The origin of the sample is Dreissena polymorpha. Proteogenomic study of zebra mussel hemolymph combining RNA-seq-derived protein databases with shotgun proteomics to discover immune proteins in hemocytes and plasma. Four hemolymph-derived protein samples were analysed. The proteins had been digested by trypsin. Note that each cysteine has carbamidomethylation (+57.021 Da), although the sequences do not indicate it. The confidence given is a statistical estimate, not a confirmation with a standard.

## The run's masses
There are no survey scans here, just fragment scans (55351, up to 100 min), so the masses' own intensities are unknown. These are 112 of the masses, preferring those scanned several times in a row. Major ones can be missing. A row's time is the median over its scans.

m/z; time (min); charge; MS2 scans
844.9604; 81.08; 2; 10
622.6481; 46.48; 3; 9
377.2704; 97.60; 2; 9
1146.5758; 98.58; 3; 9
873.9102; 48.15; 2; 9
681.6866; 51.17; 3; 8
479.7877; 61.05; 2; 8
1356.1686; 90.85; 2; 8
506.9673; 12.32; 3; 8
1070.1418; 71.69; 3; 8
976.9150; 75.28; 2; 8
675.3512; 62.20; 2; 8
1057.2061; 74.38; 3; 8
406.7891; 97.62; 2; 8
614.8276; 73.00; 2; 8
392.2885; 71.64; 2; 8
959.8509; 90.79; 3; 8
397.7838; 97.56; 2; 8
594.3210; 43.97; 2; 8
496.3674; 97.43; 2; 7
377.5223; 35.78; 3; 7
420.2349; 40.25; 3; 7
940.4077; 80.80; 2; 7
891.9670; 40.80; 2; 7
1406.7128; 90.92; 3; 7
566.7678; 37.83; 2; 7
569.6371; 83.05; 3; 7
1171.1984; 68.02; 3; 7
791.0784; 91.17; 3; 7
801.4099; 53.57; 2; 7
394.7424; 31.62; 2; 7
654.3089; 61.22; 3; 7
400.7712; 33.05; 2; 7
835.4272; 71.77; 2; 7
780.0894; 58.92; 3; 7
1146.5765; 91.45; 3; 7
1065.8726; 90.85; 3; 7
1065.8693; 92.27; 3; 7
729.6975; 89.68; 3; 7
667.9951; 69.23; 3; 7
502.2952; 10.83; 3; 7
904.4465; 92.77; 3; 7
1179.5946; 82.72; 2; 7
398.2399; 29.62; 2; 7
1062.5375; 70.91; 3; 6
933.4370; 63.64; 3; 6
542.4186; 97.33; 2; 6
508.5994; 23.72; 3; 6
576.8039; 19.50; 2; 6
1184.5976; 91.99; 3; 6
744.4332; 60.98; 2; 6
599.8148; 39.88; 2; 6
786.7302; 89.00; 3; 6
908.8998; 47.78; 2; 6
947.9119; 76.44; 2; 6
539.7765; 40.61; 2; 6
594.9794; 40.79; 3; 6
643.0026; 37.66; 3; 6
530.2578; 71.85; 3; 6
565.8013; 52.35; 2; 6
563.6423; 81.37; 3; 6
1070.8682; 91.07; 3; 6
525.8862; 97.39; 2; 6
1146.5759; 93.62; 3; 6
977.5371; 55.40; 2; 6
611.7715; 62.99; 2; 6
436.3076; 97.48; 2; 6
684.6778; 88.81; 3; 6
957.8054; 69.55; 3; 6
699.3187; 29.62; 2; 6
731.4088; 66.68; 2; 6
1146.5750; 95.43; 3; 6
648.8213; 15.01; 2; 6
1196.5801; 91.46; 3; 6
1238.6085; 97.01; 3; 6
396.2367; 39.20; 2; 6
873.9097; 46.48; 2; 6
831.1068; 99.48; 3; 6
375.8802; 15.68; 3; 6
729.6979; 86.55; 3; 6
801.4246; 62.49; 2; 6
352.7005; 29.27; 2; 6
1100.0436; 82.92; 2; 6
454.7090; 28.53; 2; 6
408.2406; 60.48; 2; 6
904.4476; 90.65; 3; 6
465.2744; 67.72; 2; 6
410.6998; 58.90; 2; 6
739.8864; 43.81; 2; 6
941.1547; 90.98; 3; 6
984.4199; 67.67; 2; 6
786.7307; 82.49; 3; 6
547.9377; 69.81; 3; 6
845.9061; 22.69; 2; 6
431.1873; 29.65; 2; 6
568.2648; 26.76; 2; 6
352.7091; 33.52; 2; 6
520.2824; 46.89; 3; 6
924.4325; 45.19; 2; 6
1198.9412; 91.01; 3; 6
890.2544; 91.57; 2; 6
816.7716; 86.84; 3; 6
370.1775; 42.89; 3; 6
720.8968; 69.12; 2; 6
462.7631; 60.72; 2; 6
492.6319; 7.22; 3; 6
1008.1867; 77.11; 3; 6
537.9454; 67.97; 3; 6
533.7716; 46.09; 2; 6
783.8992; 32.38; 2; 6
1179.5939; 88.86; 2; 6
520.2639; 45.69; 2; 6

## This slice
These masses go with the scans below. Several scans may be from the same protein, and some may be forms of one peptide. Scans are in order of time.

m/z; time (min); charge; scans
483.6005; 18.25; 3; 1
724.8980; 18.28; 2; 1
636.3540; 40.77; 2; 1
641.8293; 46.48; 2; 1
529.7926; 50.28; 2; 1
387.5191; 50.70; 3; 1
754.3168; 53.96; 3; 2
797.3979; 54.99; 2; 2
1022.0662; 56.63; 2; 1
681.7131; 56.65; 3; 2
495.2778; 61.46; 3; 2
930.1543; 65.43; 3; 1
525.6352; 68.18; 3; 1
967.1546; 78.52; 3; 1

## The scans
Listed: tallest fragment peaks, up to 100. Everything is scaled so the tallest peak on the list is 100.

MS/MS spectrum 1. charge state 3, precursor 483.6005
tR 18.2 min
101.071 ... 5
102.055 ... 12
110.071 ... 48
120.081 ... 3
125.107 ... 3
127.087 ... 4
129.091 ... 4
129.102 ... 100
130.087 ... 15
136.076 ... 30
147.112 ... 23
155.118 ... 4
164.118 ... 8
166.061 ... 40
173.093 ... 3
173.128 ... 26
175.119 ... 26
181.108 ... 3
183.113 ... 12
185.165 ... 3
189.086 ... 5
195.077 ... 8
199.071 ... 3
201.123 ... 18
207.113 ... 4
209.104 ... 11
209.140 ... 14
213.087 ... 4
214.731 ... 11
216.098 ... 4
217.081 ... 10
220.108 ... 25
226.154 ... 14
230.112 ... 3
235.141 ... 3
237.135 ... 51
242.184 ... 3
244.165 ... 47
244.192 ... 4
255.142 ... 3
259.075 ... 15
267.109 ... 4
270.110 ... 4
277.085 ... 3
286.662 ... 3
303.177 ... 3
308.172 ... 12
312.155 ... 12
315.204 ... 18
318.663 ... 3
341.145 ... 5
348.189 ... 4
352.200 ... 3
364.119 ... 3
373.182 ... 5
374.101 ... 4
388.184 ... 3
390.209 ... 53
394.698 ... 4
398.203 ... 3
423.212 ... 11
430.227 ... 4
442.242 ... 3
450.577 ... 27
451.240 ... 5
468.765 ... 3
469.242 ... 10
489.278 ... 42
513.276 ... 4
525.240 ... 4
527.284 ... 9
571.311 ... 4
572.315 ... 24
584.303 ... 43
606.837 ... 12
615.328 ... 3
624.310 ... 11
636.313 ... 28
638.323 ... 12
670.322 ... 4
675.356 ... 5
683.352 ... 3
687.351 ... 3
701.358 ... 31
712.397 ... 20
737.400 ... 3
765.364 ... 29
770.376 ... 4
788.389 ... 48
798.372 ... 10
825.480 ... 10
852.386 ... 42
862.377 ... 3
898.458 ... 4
First choice: VHASTQLKGPDAPK (prob. 99%)
Annotated peaks: imm. Q 101.07, imm. H 110.07, y1-H2O 129.10, y1-NH3 130.09, y1 147.11, a2 209.14, y2-H2O 226.15, b2 237.14, y2 244.17, y5-H2O^2 255.14, internal GPD 270.11, b3 308.17, y3 315.20, internal GPDA 341.15, y7-NH3^2 348.19, internal ASTQ 388.18, internal KGPD 398.20, y4 430.23, y13^3 450.58, y9-NH3^2 468.77, y5 527.28, y11^2 571.31, y6 584.30, y12^2 606.84, b6 624.31, y13^2 675.36, y7 712.40, b7 737.40, y8 825.48

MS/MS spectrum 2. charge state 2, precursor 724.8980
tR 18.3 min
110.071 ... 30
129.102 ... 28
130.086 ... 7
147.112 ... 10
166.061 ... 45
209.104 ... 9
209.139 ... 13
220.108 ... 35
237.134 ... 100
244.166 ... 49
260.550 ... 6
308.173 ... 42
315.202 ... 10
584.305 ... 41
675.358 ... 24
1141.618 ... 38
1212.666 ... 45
The same neutral mass as scan 1, in a different charge state and at about the same time. The peaks in common include scan 1's b2, b3, y1, y2, y3, y6 and y13^2.
First choice: VHASTQLKGPDAPK (prob. 99%)
Annotated peaks: imm. H 110.07, y1-H2O 129.10, y1-NH3 130.09, y1 147.11, internal HA 209.10, a2 209.14, b2 237.13, y2 244.17, b3 308.17, y3 315.20, y6 584.31, y13^2 675.36, y11 1141.62, y12 1212.67

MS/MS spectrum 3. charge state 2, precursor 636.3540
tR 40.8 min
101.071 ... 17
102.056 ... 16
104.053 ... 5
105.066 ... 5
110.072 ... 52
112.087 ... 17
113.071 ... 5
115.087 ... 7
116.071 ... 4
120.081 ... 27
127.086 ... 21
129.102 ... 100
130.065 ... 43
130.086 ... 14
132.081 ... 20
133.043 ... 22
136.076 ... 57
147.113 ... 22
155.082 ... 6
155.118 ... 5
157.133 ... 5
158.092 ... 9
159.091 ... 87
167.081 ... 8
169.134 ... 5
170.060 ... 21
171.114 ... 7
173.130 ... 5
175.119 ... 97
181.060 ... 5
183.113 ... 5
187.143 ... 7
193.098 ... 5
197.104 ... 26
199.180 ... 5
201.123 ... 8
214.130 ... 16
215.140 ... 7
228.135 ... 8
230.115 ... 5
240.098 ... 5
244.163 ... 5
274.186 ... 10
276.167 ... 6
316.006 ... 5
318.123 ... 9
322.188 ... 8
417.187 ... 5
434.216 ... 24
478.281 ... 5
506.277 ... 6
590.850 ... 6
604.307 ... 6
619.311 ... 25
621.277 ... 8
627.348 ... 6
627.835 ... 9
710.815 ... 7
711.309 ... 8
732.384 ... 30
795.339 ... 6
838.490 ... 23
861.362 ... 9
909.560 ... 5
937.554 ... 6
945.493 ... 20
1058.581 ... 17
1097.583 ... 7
First choice: GRLNVLANVCR (prob. 99%)
Annotated peaks: imm. R-NH3 112.09, imm. C(cam) 133.04, y1-NH3 158.09, y1 175.12, b2-NH3 197.10, b2 214.13, y2-NH3 318.12, y3-NH3 417.19, y3 434.22, precursor-H2O^2 627.35, precursor-NH3^2 627.84, y6 732.38, b8 838.49, a9 909.56, b9 937.55, y8 945.49, y9 1058.58, b10 1097.58

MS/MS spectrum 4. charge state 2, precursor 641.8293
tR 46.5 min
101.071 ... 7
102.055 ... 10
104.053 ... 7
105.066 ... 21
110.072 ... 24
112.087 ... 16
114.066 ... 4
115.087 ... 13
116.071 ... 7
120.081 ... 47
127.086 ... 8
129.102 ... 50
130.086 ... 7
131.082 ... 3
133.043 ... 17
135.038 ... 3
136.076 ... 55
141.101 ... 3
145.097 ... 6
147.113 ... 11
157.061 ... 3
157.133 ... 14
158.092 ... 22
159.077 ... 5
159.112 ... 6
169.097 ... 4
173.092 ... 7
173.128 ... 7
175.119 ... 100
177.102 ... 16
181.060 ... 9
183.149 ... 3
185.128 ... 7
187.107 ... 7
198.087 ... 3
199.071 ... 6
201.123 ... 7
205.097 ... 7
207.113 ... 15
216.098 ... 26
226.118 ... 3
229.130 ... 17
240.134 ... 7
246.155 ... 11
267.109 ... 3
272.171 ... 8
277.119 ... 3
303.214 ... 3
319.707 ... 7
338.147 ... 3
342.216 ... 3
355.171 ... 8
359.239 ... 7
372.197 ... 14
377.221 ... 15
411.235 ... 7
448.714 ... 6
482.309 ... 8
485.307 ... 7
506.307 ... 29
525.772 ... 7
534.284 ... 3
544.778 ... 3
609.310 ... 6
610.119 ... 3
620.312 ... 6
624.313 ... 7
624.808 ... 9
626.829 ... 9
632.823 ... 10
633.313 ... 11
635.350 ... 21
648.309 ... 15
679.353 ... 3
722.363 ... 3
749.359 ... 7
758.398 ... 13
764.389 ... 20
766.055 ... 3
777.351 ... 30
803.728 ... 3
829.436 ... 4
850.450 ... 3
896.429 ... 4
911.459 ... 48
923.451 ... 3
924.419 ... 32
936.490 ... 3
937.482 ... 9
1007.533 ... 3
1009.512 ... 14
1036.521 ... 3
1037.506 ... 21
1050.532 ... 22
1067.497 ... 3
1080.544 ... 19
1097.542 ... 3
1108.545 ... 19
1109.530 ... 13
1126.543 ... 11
First choice: SQRFEEFLAR (prob. 99%)
Annotated peaks: imm. Q 101.07, imm. E 102.06, imm. R-NH3 112.09, imm. F 120.08, internal LA-CO 157.13, y1-NH3 158.09, y1 175.12, internal LA 185.13, b2-H2O 198.09, b2-NH3 199.07, b2 216.10, y2-NH3 229.13, y2 246.16, internal FE 277.12, y3-NH3 342.22, b3-NH3 355.17, y3 359.24, b3 372.20, y4 506.31, y8-NH3^2 525.77, y8^2 534.28, a5 620.31, precursor-H2O^2 632.82, precursor-NH3^2 633.31, y5 635.35, b5 648.31, a6 749.36, y6 764.39, b6 777.35, a7 896.43, y7 911.46, b7 924.42, a8 1009.51, b8 1037.51, y8-NH3 1050.53, a9 1080.54, b9 1108.55

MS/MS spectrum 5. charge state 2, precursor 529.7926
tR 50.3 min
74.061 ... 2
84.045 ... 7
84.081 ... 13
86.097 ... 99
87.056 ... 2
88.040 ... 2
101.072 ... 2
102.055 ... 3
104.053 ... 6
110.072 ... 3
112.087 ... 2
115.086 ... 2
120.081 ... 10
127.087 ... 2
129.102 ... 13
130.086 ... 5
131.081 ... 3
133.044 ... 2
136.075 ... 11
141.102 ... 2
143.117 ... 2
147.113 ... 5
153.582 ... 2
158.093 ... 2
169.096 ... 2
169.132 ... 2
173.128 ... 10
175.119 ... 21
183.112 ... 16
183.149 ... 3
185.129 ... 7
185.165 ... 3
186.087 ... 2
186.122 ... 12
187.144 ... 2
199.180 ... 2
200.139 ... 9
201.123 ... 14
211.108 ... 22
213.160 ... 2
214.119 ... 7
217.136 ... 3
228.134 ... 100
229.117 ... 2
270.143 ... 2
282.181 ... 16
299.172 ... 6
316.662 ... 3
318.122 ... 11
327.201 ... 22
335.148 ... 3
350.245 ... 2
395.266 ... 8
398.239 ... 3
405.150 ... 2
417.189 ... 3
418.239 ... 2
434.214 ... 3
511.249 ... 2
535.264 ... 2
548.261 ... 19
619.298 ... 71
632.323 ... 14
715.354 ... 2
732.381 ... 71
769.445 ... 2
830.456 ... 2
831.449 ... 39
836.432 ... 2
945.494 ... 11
Relative to scan 3, this peptide measures about 213.12 Da lighter. Recurring here: that scan's y1, y3, y6 and y8.
First choice: LNVLANVCR (prob. 99%)
Annotated peaks: imm. L/I 86.10, imm. N 87.06, imm. R-NH3 112.09, imm. C(cam) 133.04, y1-NH3 158.09, y1 175.12, internal LA 185.13, internal VL-CO 185.17, internal AN 186.09, internal NV-CO 186.12, a2 200.14, b2-NH3 211.11, internal VL 213.16, internal NV 214.12, b2 228.13, internal LAN 299.17, y2-NH3 318.12, b3 327.20, y2 335.15, internal NVLA 398.24, y3-NH3 417.19, y3 434.21, y4 548.26, y5 619.30, y6-NH3 715.35, y6 732.38, y7 831.45, y8 945.49

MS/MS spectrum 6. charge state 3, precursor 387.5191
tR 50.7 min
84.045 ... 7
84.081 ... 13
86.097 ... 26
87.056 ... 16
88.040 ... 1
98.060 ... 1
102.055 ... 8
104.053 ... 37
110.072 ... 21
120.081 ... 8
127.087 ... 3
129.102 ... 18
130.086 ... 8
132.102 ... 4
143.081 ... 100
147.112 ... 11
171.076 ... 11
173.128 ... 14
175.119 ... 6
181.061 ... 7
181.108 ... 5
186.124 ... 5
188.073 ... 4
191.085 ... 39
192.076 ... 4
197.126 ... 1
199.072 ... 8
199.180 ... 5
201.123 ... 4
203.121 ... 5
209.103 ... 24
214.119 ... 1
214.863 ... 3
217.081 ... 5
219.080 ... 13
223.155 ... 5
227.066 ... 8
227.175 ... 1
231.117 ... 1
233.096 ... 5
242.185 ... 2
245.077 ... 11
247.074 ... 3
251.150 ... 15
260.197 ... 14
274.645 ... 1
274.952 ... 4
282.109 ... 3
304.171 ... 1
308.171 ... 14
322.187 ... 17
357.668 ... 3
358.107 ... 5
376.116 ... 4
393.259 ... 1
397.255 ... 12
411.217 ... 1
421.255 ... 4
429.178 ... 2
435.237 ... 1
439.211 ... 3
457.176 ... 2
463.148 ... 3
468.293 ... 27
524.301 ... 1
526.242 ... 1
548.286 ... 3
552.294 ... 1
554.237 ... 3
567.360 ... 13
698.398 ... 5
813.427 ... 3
First choice: SMEDMVAHLK (prob. 99%)
Annotated peaks: imm. E-H2O 84.05, imm. K-NH3 84.08, imm. L/I 86.10, imm. D 88.04, imm. E 102.06, imm. M 104.05, imm. H 110.07, y1-H2O 129.10, y1-NH3 130.09, y1 147.11, a2 191.09, b2 219.08, y2-H2O 242.19, y2 260.20, internal VAH 308.17, internal AHL 322.19, internal MED-H2O 358.11, internal MED 376.12, y3 397.26, internal VAHL 421.26, internal MVAH 439.21, b4 463.15, y4 468.29, y5 567.36, y6 698.40, y7 813.43

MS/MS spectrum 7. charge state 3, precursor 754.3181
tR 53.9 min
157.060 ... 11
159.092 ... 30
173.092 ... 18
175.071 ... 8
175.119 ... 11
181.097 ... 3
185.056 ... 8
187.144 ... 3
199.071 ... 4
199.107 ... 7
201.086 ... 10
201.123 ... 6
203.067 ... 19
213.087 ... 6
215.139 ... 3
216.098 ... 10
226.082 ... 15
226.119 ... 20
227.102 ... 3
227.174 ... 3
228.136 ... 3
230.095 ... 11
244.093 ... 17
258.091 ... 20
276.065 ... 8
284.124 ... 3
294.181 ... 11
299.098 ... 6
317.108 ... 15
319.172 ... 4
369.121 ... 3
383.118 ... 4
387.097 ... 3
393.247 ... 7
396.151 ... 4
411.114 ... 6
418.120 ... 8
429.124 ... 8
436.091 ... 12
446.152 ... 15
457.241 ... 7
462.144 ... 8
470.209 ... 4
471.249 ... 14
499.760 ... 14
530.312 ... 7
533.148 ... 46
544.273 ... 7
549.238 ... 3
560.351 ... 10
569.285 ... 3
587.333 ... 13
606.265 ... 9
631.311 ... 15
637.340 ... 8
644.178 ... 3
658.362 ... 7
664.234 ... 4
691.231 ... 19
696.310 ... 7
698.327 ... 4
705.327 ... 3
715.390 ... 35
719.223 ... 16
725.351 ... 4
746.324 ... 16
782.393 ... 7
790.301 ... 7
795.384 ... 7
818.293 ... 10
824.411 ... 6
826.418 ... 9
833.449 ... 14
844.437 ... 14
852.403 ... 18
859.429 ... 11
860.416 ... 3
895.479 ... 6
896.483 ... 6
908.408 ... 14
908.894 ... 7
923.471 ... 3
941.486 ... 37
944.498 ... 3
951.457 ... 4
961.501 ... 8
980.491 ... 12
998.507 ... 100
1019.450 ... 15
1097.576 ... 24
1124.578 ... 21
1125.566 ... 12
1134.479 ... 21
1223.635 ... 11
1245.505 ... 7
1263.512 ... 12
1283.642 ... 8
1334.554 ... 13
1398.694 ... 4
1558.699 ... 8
First choice: SDNEPCCDWVGPEGAGHFVK (prob. 99%)
Annotated peaks: imm. W 159.09, a2 175.07, b2-H2O 185.06, b2 203.07, internal GPE 284.12, b3-H2O 299.10, b3 317.11, y3 393.25, internal PCC 418.12, b4-NH3 429.12, b4 446.15, internal CDW 462.14, y9^2 471.25, y10^2 499.76, y4 530.31, internal PCCD 533.15, internal PEGAGH 549.24, y5 587.33, y6 658.36, y7 715.39, internal PCCDWV 818.29, y8-H2O 826.42, y8 844.44, y16^2 908.41, y9-H2O 923.47, y9 941.49, y10-H2O 980.49, y10 998.51, y11 1097.58, y12 1283.64, y13 1398.69, y14 1558.70

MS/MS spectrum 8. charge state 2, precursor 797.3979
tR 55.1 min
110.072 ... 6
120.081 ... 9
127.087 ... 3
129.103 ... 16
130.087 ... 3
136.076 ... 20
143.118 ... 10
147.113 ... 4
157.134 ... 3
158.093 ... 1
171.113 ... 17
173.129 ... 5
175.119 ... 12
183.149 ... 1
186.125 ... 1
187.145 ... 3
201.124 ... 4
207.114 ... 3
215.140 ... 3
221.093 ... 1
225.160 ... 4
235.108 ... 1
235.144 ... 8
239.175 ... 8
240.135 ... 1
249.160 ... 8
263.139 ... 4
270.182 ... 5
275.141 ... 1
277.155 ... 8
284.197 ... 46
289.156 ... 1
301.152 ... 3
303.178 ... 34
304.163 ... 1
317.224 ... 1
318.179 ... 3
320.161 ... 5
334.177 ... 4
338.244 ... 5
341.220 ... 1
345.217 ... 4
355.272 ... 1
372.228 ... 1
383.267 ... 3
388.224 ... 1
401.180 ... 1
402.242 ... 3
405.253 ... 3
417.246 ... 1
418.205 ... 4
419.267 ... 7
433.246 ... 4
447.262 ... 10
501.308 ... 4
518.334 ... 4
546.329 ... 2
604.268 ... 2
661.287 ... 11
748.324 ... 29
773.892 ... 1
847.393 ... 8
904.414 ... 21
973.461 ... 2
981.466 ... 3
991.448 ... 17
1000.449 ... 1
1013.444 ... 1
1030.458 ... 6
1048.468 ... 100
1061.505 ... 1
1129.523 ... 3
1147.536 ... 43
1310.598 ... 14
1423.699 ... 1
First choice: GLLYVGSGVSGGEDGAR (prob. 99%)
Annotated peaks: imm. Y 136.08, a2 143.12, y1-NH3 158.09, b2 171.11, y1 175.12, internal YV-CO 235.14, internal LY-CO 249.16, internal YV 263.14, internal LY 277.16, b3 284.20, internal VGSG 301.15, y3 303.18, internal YVG 320.16, y4-NH3 401.18, y4 418.21, a4 419.27, internal LYVG 433.25, b4 447.26, a5 518.33, b5 546.33, y6 604.27, y7 661.29, y8 748.32, y9 847.39, y10 904.41, y11 991.45, y12-H2O 1030.46, y12 1048.47, y13-H2O 1129.52, y13 1147.54, y14 1310.60

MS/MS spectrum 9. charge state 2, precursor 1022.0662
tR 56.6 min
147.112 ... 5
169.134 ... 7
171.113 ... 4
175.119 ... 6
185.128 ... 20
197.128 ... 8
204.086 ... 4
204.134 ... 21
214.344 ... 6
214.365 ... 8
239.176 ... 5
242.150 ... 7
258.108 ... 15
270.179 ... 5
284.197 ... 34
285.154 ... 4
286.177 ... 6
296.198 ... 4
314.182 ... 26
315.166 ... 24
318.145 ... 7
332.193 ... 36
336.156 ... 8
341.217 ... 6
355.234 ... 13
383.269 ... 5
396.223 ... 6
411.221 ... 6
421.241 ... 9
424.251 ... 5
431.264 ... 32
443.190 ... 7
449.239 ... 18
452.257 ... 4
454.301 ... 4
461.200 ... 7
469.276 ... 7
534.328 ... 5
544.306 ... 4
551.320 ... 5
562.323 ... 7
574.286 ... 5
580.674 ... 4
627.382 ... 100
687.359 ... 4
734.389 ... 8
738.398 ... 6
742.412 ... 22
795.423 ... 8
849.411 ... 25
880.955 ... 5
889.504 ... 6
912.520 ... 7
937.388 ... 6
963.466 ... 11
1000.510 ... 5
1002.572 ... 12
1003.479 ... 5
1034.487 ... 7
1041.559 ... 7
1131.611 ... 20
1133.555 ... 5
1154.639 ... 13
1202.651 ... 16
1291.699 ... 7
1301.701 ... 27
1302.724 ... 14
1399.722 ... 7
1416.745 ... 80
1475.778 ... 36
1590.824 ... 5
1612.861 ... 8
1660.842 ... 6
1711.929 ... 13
First choice: IAVVANPSHLEAVDPVVQGK (prob. 99%)
Annotated peaks: y1 147.11, internal PV-CO 169.13, internal AV 171.11, b2 185.13, internal PV 197.13, y2 204.13, internal AVV 270.18, b3 284.20, internal VAN 285.15, internal PVV 296.20, y3-H2O 314.18, y3-NH3 315.17, y3 332.19, internal AVVA 341.22, b4 383.27, internal VDPV 411.22, y4 431.26, b5 454.30, b6-NH3 551.32, y6 627.38, y14^2 738.40, y7 742.41, y15^2 795.42, b9 889.50, y9 912.52, b10 1002.57, y10 1041.56, b11 1131.61, y11 1154.64, b12 1202.65, y12 1291.70, b13 1301.70, b14-NH3 1399.72, b14 1416.75, y14 1475.78, b16 1612.86, y16 1660.84, b17 1711.93

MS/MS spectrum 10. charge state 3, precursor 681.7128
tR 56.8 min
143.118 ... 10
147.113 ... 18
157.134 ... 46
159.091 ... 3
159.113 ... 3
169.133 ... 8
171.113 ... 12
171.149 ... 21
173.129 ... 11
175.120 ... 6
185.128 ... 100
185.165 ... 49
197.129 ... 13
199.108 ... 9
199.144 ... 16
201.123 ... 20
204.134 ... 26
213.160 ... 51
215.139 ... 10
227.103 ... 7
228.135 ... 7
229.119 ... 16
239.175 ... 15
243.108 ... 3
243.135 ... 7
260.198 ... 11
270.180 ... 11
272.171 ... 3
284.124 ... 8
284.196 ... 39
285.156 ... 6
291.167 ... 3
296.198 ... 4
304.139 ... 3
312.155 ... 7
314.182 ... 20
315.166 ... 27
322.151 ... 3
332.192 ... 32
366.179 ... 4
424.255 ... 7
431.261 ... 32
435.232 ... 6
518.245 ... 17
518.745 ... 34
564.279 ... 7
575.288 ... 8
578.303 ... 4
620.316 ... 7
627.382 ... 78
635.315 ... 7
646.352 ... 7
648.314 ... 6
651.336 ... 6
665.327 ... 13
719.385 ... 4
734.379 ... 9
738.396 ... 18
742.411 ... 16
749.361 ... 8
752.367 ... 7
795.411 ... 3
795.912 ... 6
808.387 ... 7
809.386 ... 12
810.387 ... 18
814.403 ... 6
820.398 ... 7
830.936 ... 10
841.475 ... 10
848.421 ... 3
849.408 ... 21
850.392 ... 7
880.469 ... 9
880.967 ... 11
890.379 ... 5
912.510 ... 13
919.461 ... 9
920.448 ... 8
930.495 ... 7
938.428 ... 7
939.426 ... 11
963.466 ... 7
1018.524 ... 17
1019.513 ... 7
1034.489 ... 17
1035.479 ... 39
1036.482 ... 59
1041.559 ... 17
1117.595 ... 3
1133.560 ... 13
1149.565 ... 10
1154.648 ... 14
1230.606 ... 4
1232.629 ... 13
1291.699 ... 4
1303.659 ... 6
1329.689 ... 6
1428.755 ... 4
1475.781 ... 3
Same neutral mass as scan 9, in a different charge state and at about the same time. Recurring here: that scan's y7, y9, y10, y11, y12, y14, y14^2 and y15^2.
First choice: IAVVANPSHLEAVDPVVQGK (prob. 99%)
Annotated peaks: y1 147.11, a2 157.13, b2 185.13, y2 204.13, internal AVV 270.18, b3 284.20, internal VAN 285.16, internal PVV 296.20, internal PSH-H2O 304.14, internal VDP 312.16, y3-H2O 314.18, y3-NH3 315.17, internal PSH 322.15, y3 332.19, internal PVVQ 424.26, y4 431.26, internal PSHL 435.23, internal PSHLE 564.28, y6 627.38, internal PSHLEA 635.32, y12^2 646.35, y14^2 738.40, y7 742.41, y15^2 795.41, y15^2+i 795.91, y16^2 830.94, y8 841.48, y17^2 880.47, y17^2+i 880.97, y9 912.51, y10 1041.56, y11 1154.65, y12 1291.70, y14 1475.78

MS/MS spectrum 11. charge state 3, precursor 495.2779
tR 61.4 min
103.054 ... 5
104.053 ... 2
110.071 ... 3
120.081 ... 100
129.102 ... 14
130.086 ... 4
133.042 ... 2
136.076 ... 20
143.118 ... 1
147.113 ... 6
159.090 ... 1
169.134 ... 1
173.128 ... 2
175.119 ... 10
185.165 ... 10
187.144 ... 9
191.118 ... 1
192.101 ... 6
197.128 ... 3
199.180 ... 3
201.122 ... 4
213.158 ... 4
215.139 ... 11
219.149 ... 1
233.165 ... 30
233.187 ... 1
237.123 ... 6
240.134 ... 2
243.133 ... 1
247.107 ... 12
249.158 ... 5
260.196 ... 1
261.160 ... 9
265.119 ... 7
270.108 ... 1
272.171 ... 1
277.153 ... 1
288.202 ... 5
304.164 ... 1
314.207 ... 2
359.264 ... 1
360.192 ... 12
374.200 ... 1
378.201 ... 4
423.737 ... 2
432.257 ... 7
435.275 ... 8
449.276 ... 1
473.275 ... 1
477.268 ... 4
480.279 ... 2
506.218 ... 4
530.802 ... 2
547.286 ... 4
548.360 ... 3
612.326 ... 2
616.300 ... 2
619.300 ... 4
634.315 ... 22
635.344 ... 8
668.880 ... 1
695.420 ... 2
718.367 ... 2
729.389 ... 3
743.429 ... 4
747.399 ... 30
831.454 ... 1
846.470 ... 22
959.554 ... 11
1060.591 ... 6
First choice: FLYTLVISDREK (prob. 99%)
Annotated peaks: imm. F 120.08, y1-H2O 129.10, y1-NH3 130.09, imm. Y 136.08, y1 147.11, internal IS-CO 173.13, internal LV-CO 185.17, internal TL-CO 187.14, internal TL-H2O 197.13, internal IS 201.12, internal LV 213.16, internal TL 215.14, a2 233.17, internal YT-CO 237.12, internal YT-H2O 247.11, internal LY-CO 249.16, b2 261.16, internal YT 265.12, internal LY 277.15, internal TLV 314.21, internal LYT-H2O 360.19, y6^2 374.20, internal LYT 378.20, y7^2 423.74, y3 432.26, internal YTLV 477.27, y8^2 480.28, y9^2 530.80, y4 547.29, y5-H2O 616.30, y5 634.32, y11^2 668.88, y6-H2O 729.39, y6 747.40, y7 846.47, y8 959.55, y9 1060.59

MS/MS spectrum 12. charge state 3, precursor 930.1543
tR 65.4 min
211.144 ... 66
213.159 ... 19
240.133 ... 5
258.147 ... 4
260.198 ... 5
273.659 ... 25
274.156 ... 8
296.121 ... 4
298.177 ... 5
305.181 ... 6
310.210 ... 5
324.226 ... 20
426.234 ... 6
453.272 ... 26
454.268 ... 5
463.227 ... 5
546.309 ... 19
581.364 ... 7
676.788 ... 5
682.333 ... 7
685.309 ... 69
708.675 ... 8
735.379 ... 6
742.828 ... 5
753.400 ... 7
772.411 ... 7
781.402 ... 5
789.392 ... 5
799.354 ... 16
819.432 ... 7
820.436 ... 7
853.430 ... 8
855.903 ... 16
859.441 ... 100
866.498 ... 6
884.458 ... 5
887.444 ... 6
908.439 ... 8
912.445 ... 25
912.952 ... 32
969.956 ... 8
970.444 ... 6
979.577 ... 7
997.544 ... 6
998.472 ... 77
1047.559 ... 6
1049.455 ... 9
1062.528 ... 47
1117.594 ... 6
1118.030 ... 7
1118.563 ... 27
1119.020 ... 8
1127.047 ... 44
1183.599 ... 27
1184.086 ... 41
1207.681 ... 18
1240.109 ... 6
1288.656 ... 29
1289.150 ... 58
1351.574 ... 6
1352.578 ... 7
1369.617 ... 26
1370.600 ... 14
First choice: LVPLLEKGDIIIDGGNSEYTDTNRR (prob. 99%)
Annotated peaks: internal PL 211.14, b2 213.16, y4^2 273.66, b3 310.21, internal PLL 324.23, internal PLLE 453.27, y7^2 463.23, y4 546.31, internal PLLEK 581.36, y12-NH3^2 676.79, y12^2 685.31, y13^2 742.83, y14^2 799.35, y15^2 855.90, y23^3 859.44, y7-NH3 908.44, y16^2 912.45, y16^2+i 912.95, y17^2 969.96, y18^2 998.47, y19^2 1062.53, y20-H2O^2 1118.03, y20^2 1127.05, y21^2 1183.60, y22^2 1240.11, y23^2 1288.66, y23^2+i 1289.15, y12-H2O 1351.57, y12-NH3 1352.58, y12 1369.62

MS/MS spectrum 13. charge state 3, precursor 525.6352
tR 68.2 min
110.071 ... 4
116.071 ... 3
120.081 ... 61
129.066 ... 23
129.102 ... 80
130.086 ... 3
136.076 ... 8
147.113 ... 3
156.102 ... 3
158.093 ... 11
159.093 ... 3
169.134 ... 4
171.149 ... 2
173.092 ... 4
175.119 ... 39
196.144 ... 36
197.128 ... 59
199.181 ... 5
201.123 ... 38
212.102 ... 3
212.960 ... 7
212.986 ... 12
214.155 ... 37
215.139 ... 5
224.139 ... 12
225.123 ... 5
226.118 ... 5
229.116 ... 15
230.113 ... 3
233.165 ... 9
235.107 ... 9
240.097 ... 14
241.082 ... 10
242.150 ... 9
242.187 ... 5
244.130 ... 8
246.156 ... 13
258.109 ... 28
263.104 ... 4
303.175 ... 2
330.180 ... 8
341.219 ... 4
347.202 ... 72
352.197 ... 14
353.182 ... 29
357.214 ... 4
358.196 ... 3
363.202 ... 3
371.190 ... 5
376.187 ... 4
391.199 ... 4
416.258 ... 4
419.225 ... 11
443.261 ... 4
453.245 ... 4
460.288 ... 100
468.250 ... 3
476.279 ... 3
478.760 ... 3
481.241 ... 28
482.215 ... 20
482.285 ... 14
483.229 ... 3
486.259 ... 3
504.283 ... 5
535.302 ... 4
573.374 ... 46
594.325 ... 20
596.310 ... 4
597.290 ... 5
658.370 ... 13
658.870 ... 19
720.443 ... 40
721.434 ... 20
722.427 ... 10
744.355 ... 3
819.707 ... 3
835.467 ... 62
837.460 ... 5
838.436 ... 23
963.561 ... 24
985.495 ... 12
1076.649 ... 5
First choice: QIQEIKDFLLTAR (prob. 99%)
Annotated peaks: imm. F 120.08, y1-NH3 158.09, internal TA 173.09, y1 175.12, internal LT-H2O 197.13, a2 214.16, internal LT 215.14, b2-H2O 224.14, b2-NH3 225.12, internal QE-CO 230.11, internal DF-CO 235.11, internal QE-H2O 240.10, b2 242.15, internal IK 242.19, internal KD 244.13, y2 246.16, internal QE 258.11, internal DF 263.10, y3-NH3 330.18, y3 347.20, b3-H2O 352.20, b3-NH3 353.18, internal IKD 357.21, internal IQE 371.19, internal DFL 376.19, internal KDF 391.20, b7-H2O^2 419.23, y4-NH3 443.26, y4 460.29, b4-H2O 481.24, y8^2 482.29, internal EIKD 486.26, internal IKDF 504.28, y5 573.37, b5-H2O 594.33, y11-H2O^2 658.37, y11-NH3^2 658.87, y6 720.44, b6-H2O 722.43, y7 835.47, b7-NH3 838.44, y8 963.56, b8-NH3 985.50, y9 1076.65

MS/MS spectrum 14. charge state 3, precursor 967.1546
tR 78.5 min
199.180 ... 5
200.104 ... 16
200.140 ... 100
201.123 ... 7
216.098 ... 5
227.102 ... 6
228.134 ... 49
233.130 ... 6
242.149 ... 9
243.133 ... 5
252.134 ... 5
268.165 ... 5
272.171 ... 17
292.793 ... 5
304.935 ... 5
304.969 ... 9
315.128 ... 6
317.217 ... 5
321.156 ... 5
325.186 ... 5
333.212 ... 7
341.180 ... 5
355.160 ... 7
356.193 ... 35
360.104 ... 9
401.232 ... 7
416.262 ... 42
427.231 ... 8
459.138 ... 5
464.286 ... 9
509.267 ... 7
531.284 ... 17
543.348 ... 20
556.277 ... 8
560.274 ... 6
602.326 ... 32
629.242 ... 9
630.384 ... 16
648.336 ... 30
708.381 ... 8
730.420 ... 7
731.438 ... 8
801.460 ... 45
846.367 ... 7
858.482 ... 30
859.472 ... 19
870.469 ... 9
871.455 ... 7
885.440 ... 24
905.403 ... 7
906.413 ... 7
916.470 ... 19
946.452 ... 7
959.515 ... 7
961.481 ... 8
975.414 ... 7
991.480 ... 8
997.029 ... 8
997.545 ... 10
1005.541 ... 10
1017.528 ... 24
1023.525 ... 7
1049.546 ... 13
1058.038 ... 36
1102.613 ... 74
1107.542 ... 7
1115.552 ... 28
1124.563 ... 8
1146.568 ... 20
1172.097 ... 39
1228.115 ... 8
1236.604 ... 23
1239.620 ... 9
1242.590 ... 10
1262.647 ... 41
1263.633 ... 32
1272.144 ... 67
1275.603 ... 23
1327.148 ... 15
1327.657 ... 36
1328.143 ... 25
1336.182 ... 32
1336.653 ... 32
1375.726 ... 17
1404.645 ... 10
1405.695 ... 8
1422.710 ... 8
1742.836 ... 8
First choice: NLQAELDALREQLEEETDAKADLQR with an M+1 precursor (prob. 99%)
Annotated peaks: internal QA 200.10, a2 200.14, b2 228.13, internal LQ 242.15, internal EL 243.13, b3 356.19, y7^2 401.23, y3 416.26, b4 427.23, y9^2 509.27, y4 531.28, b5 556.28, y5 602.33, y6 730.42, y7 801.46, y8 916.47, y9 1017.53, y18^2 1058.04, y19^2 1115.55, y10 1146.57, y20^2 1172.10, y21-NH3^2 1228.12, y21^2 1236.60, y22-NH3^2 1263.63, y22^2 1272.14, y11 1275.60, y23-H2O^2 1327.15, y23-NH3^2 1327.66, y23^2 1336.18, y12 1404.65

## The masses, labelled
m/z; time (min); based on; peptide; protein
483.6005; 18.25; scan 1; VHASTQLKGPDAPK; 6-phosphogluconate dehydrogenase, decarboxylating (A0A9D4GMA0)
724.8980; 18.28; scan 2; VHASTQLKGPDAPK; 6-phosphogluconate dehydrogenase, decarboxylating (A0A9D4GMA0)
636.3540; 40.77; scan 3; GRLNVLANVCR; oxoglutarate dehydrogenase (succinyl-transferring) (A0A9D4LPE3)
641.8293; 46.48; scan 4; SQRFEEFLAR; oxoglutarate dehydrogenase (succinyl-transferring) (A0A9D4LPE3)
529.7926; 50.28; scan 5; LNVLANVCR; oxoglutarate dehydrogenase (succinyl-transferring) (A0A9D4LPE3)
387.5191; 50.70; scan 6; SMEDMVAHLK; 6-phosphogluconate dehydrogenase, decarboxylating (A0A9D4GMA0)
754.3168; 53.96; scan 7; SDNEPCCDWVGPEGAGHFVK; 6-phosphogluconate dehydrogenase, decarboxylating (A0A9D4GMA0)
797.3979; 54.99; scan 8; GLLYVGSGVSGGEDGAR; 6-phosphogluconate dehydrogenase, decarboxylating (A0A9D4GMA0)
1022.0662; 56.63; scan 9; IAVVANPSHLEAVDPVVQGK; oxoglutarate dehydrogenase (succinyl-transferring) (A0A9D4LPE3)
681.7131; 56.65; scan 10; IAVVANPSHLEAVDPVVQGK; oxoglutarate dehydrogenase (succinyl-transferring) (A0A9D4LPE3)
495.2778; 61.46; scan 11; FLYTLVISDREK; Large ribosomal subunit protein eL38 (A0A9D4RLS2)
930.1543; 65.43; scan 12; LVPLLEKGDIIIDGGNSEYTDTNRR; 6-phosphogluconate dehydrogenase, decarboxylating (A0A9D4GMA0)
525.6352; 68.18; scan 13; QIQEIKDFLLTAR; Large ribosomal subunit protein eL38 (A0A9D4RLS2)
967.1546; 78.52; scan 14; NLQAELDALREQLEEETDAKADLQR with an M+1 precursor; Myosin heavy chain (A0A9D4I5J7)

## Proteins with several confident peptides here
- Scans 1, 2, 6, 7, 8 and 12: 5 peptides of 6-phosphogluconate dehydrogenase, decarboxylating (DPMN_119591, A0A9D4GMA0). These scans cover residues 59-68, 90-114, 122-138, 166-185 and 299-312 of its 484 residues.
- Scans 3, 4, 5, 9 and 10: 4 peptides of oxoglutarate dehydrogenase (succinyl-transferring) (DPMN_024570, A0A9D4LPE3). These scans cover residues 118-127, 170-180 and 225-244 of its 420 residues.
- Scans 11 and 13: 2 peptides of Large ribosomal subunit protein eL38 (DPMN_036254, A0A9D4RLS2). These scans cover residues 4-16 and 41-52 of its 70 residues.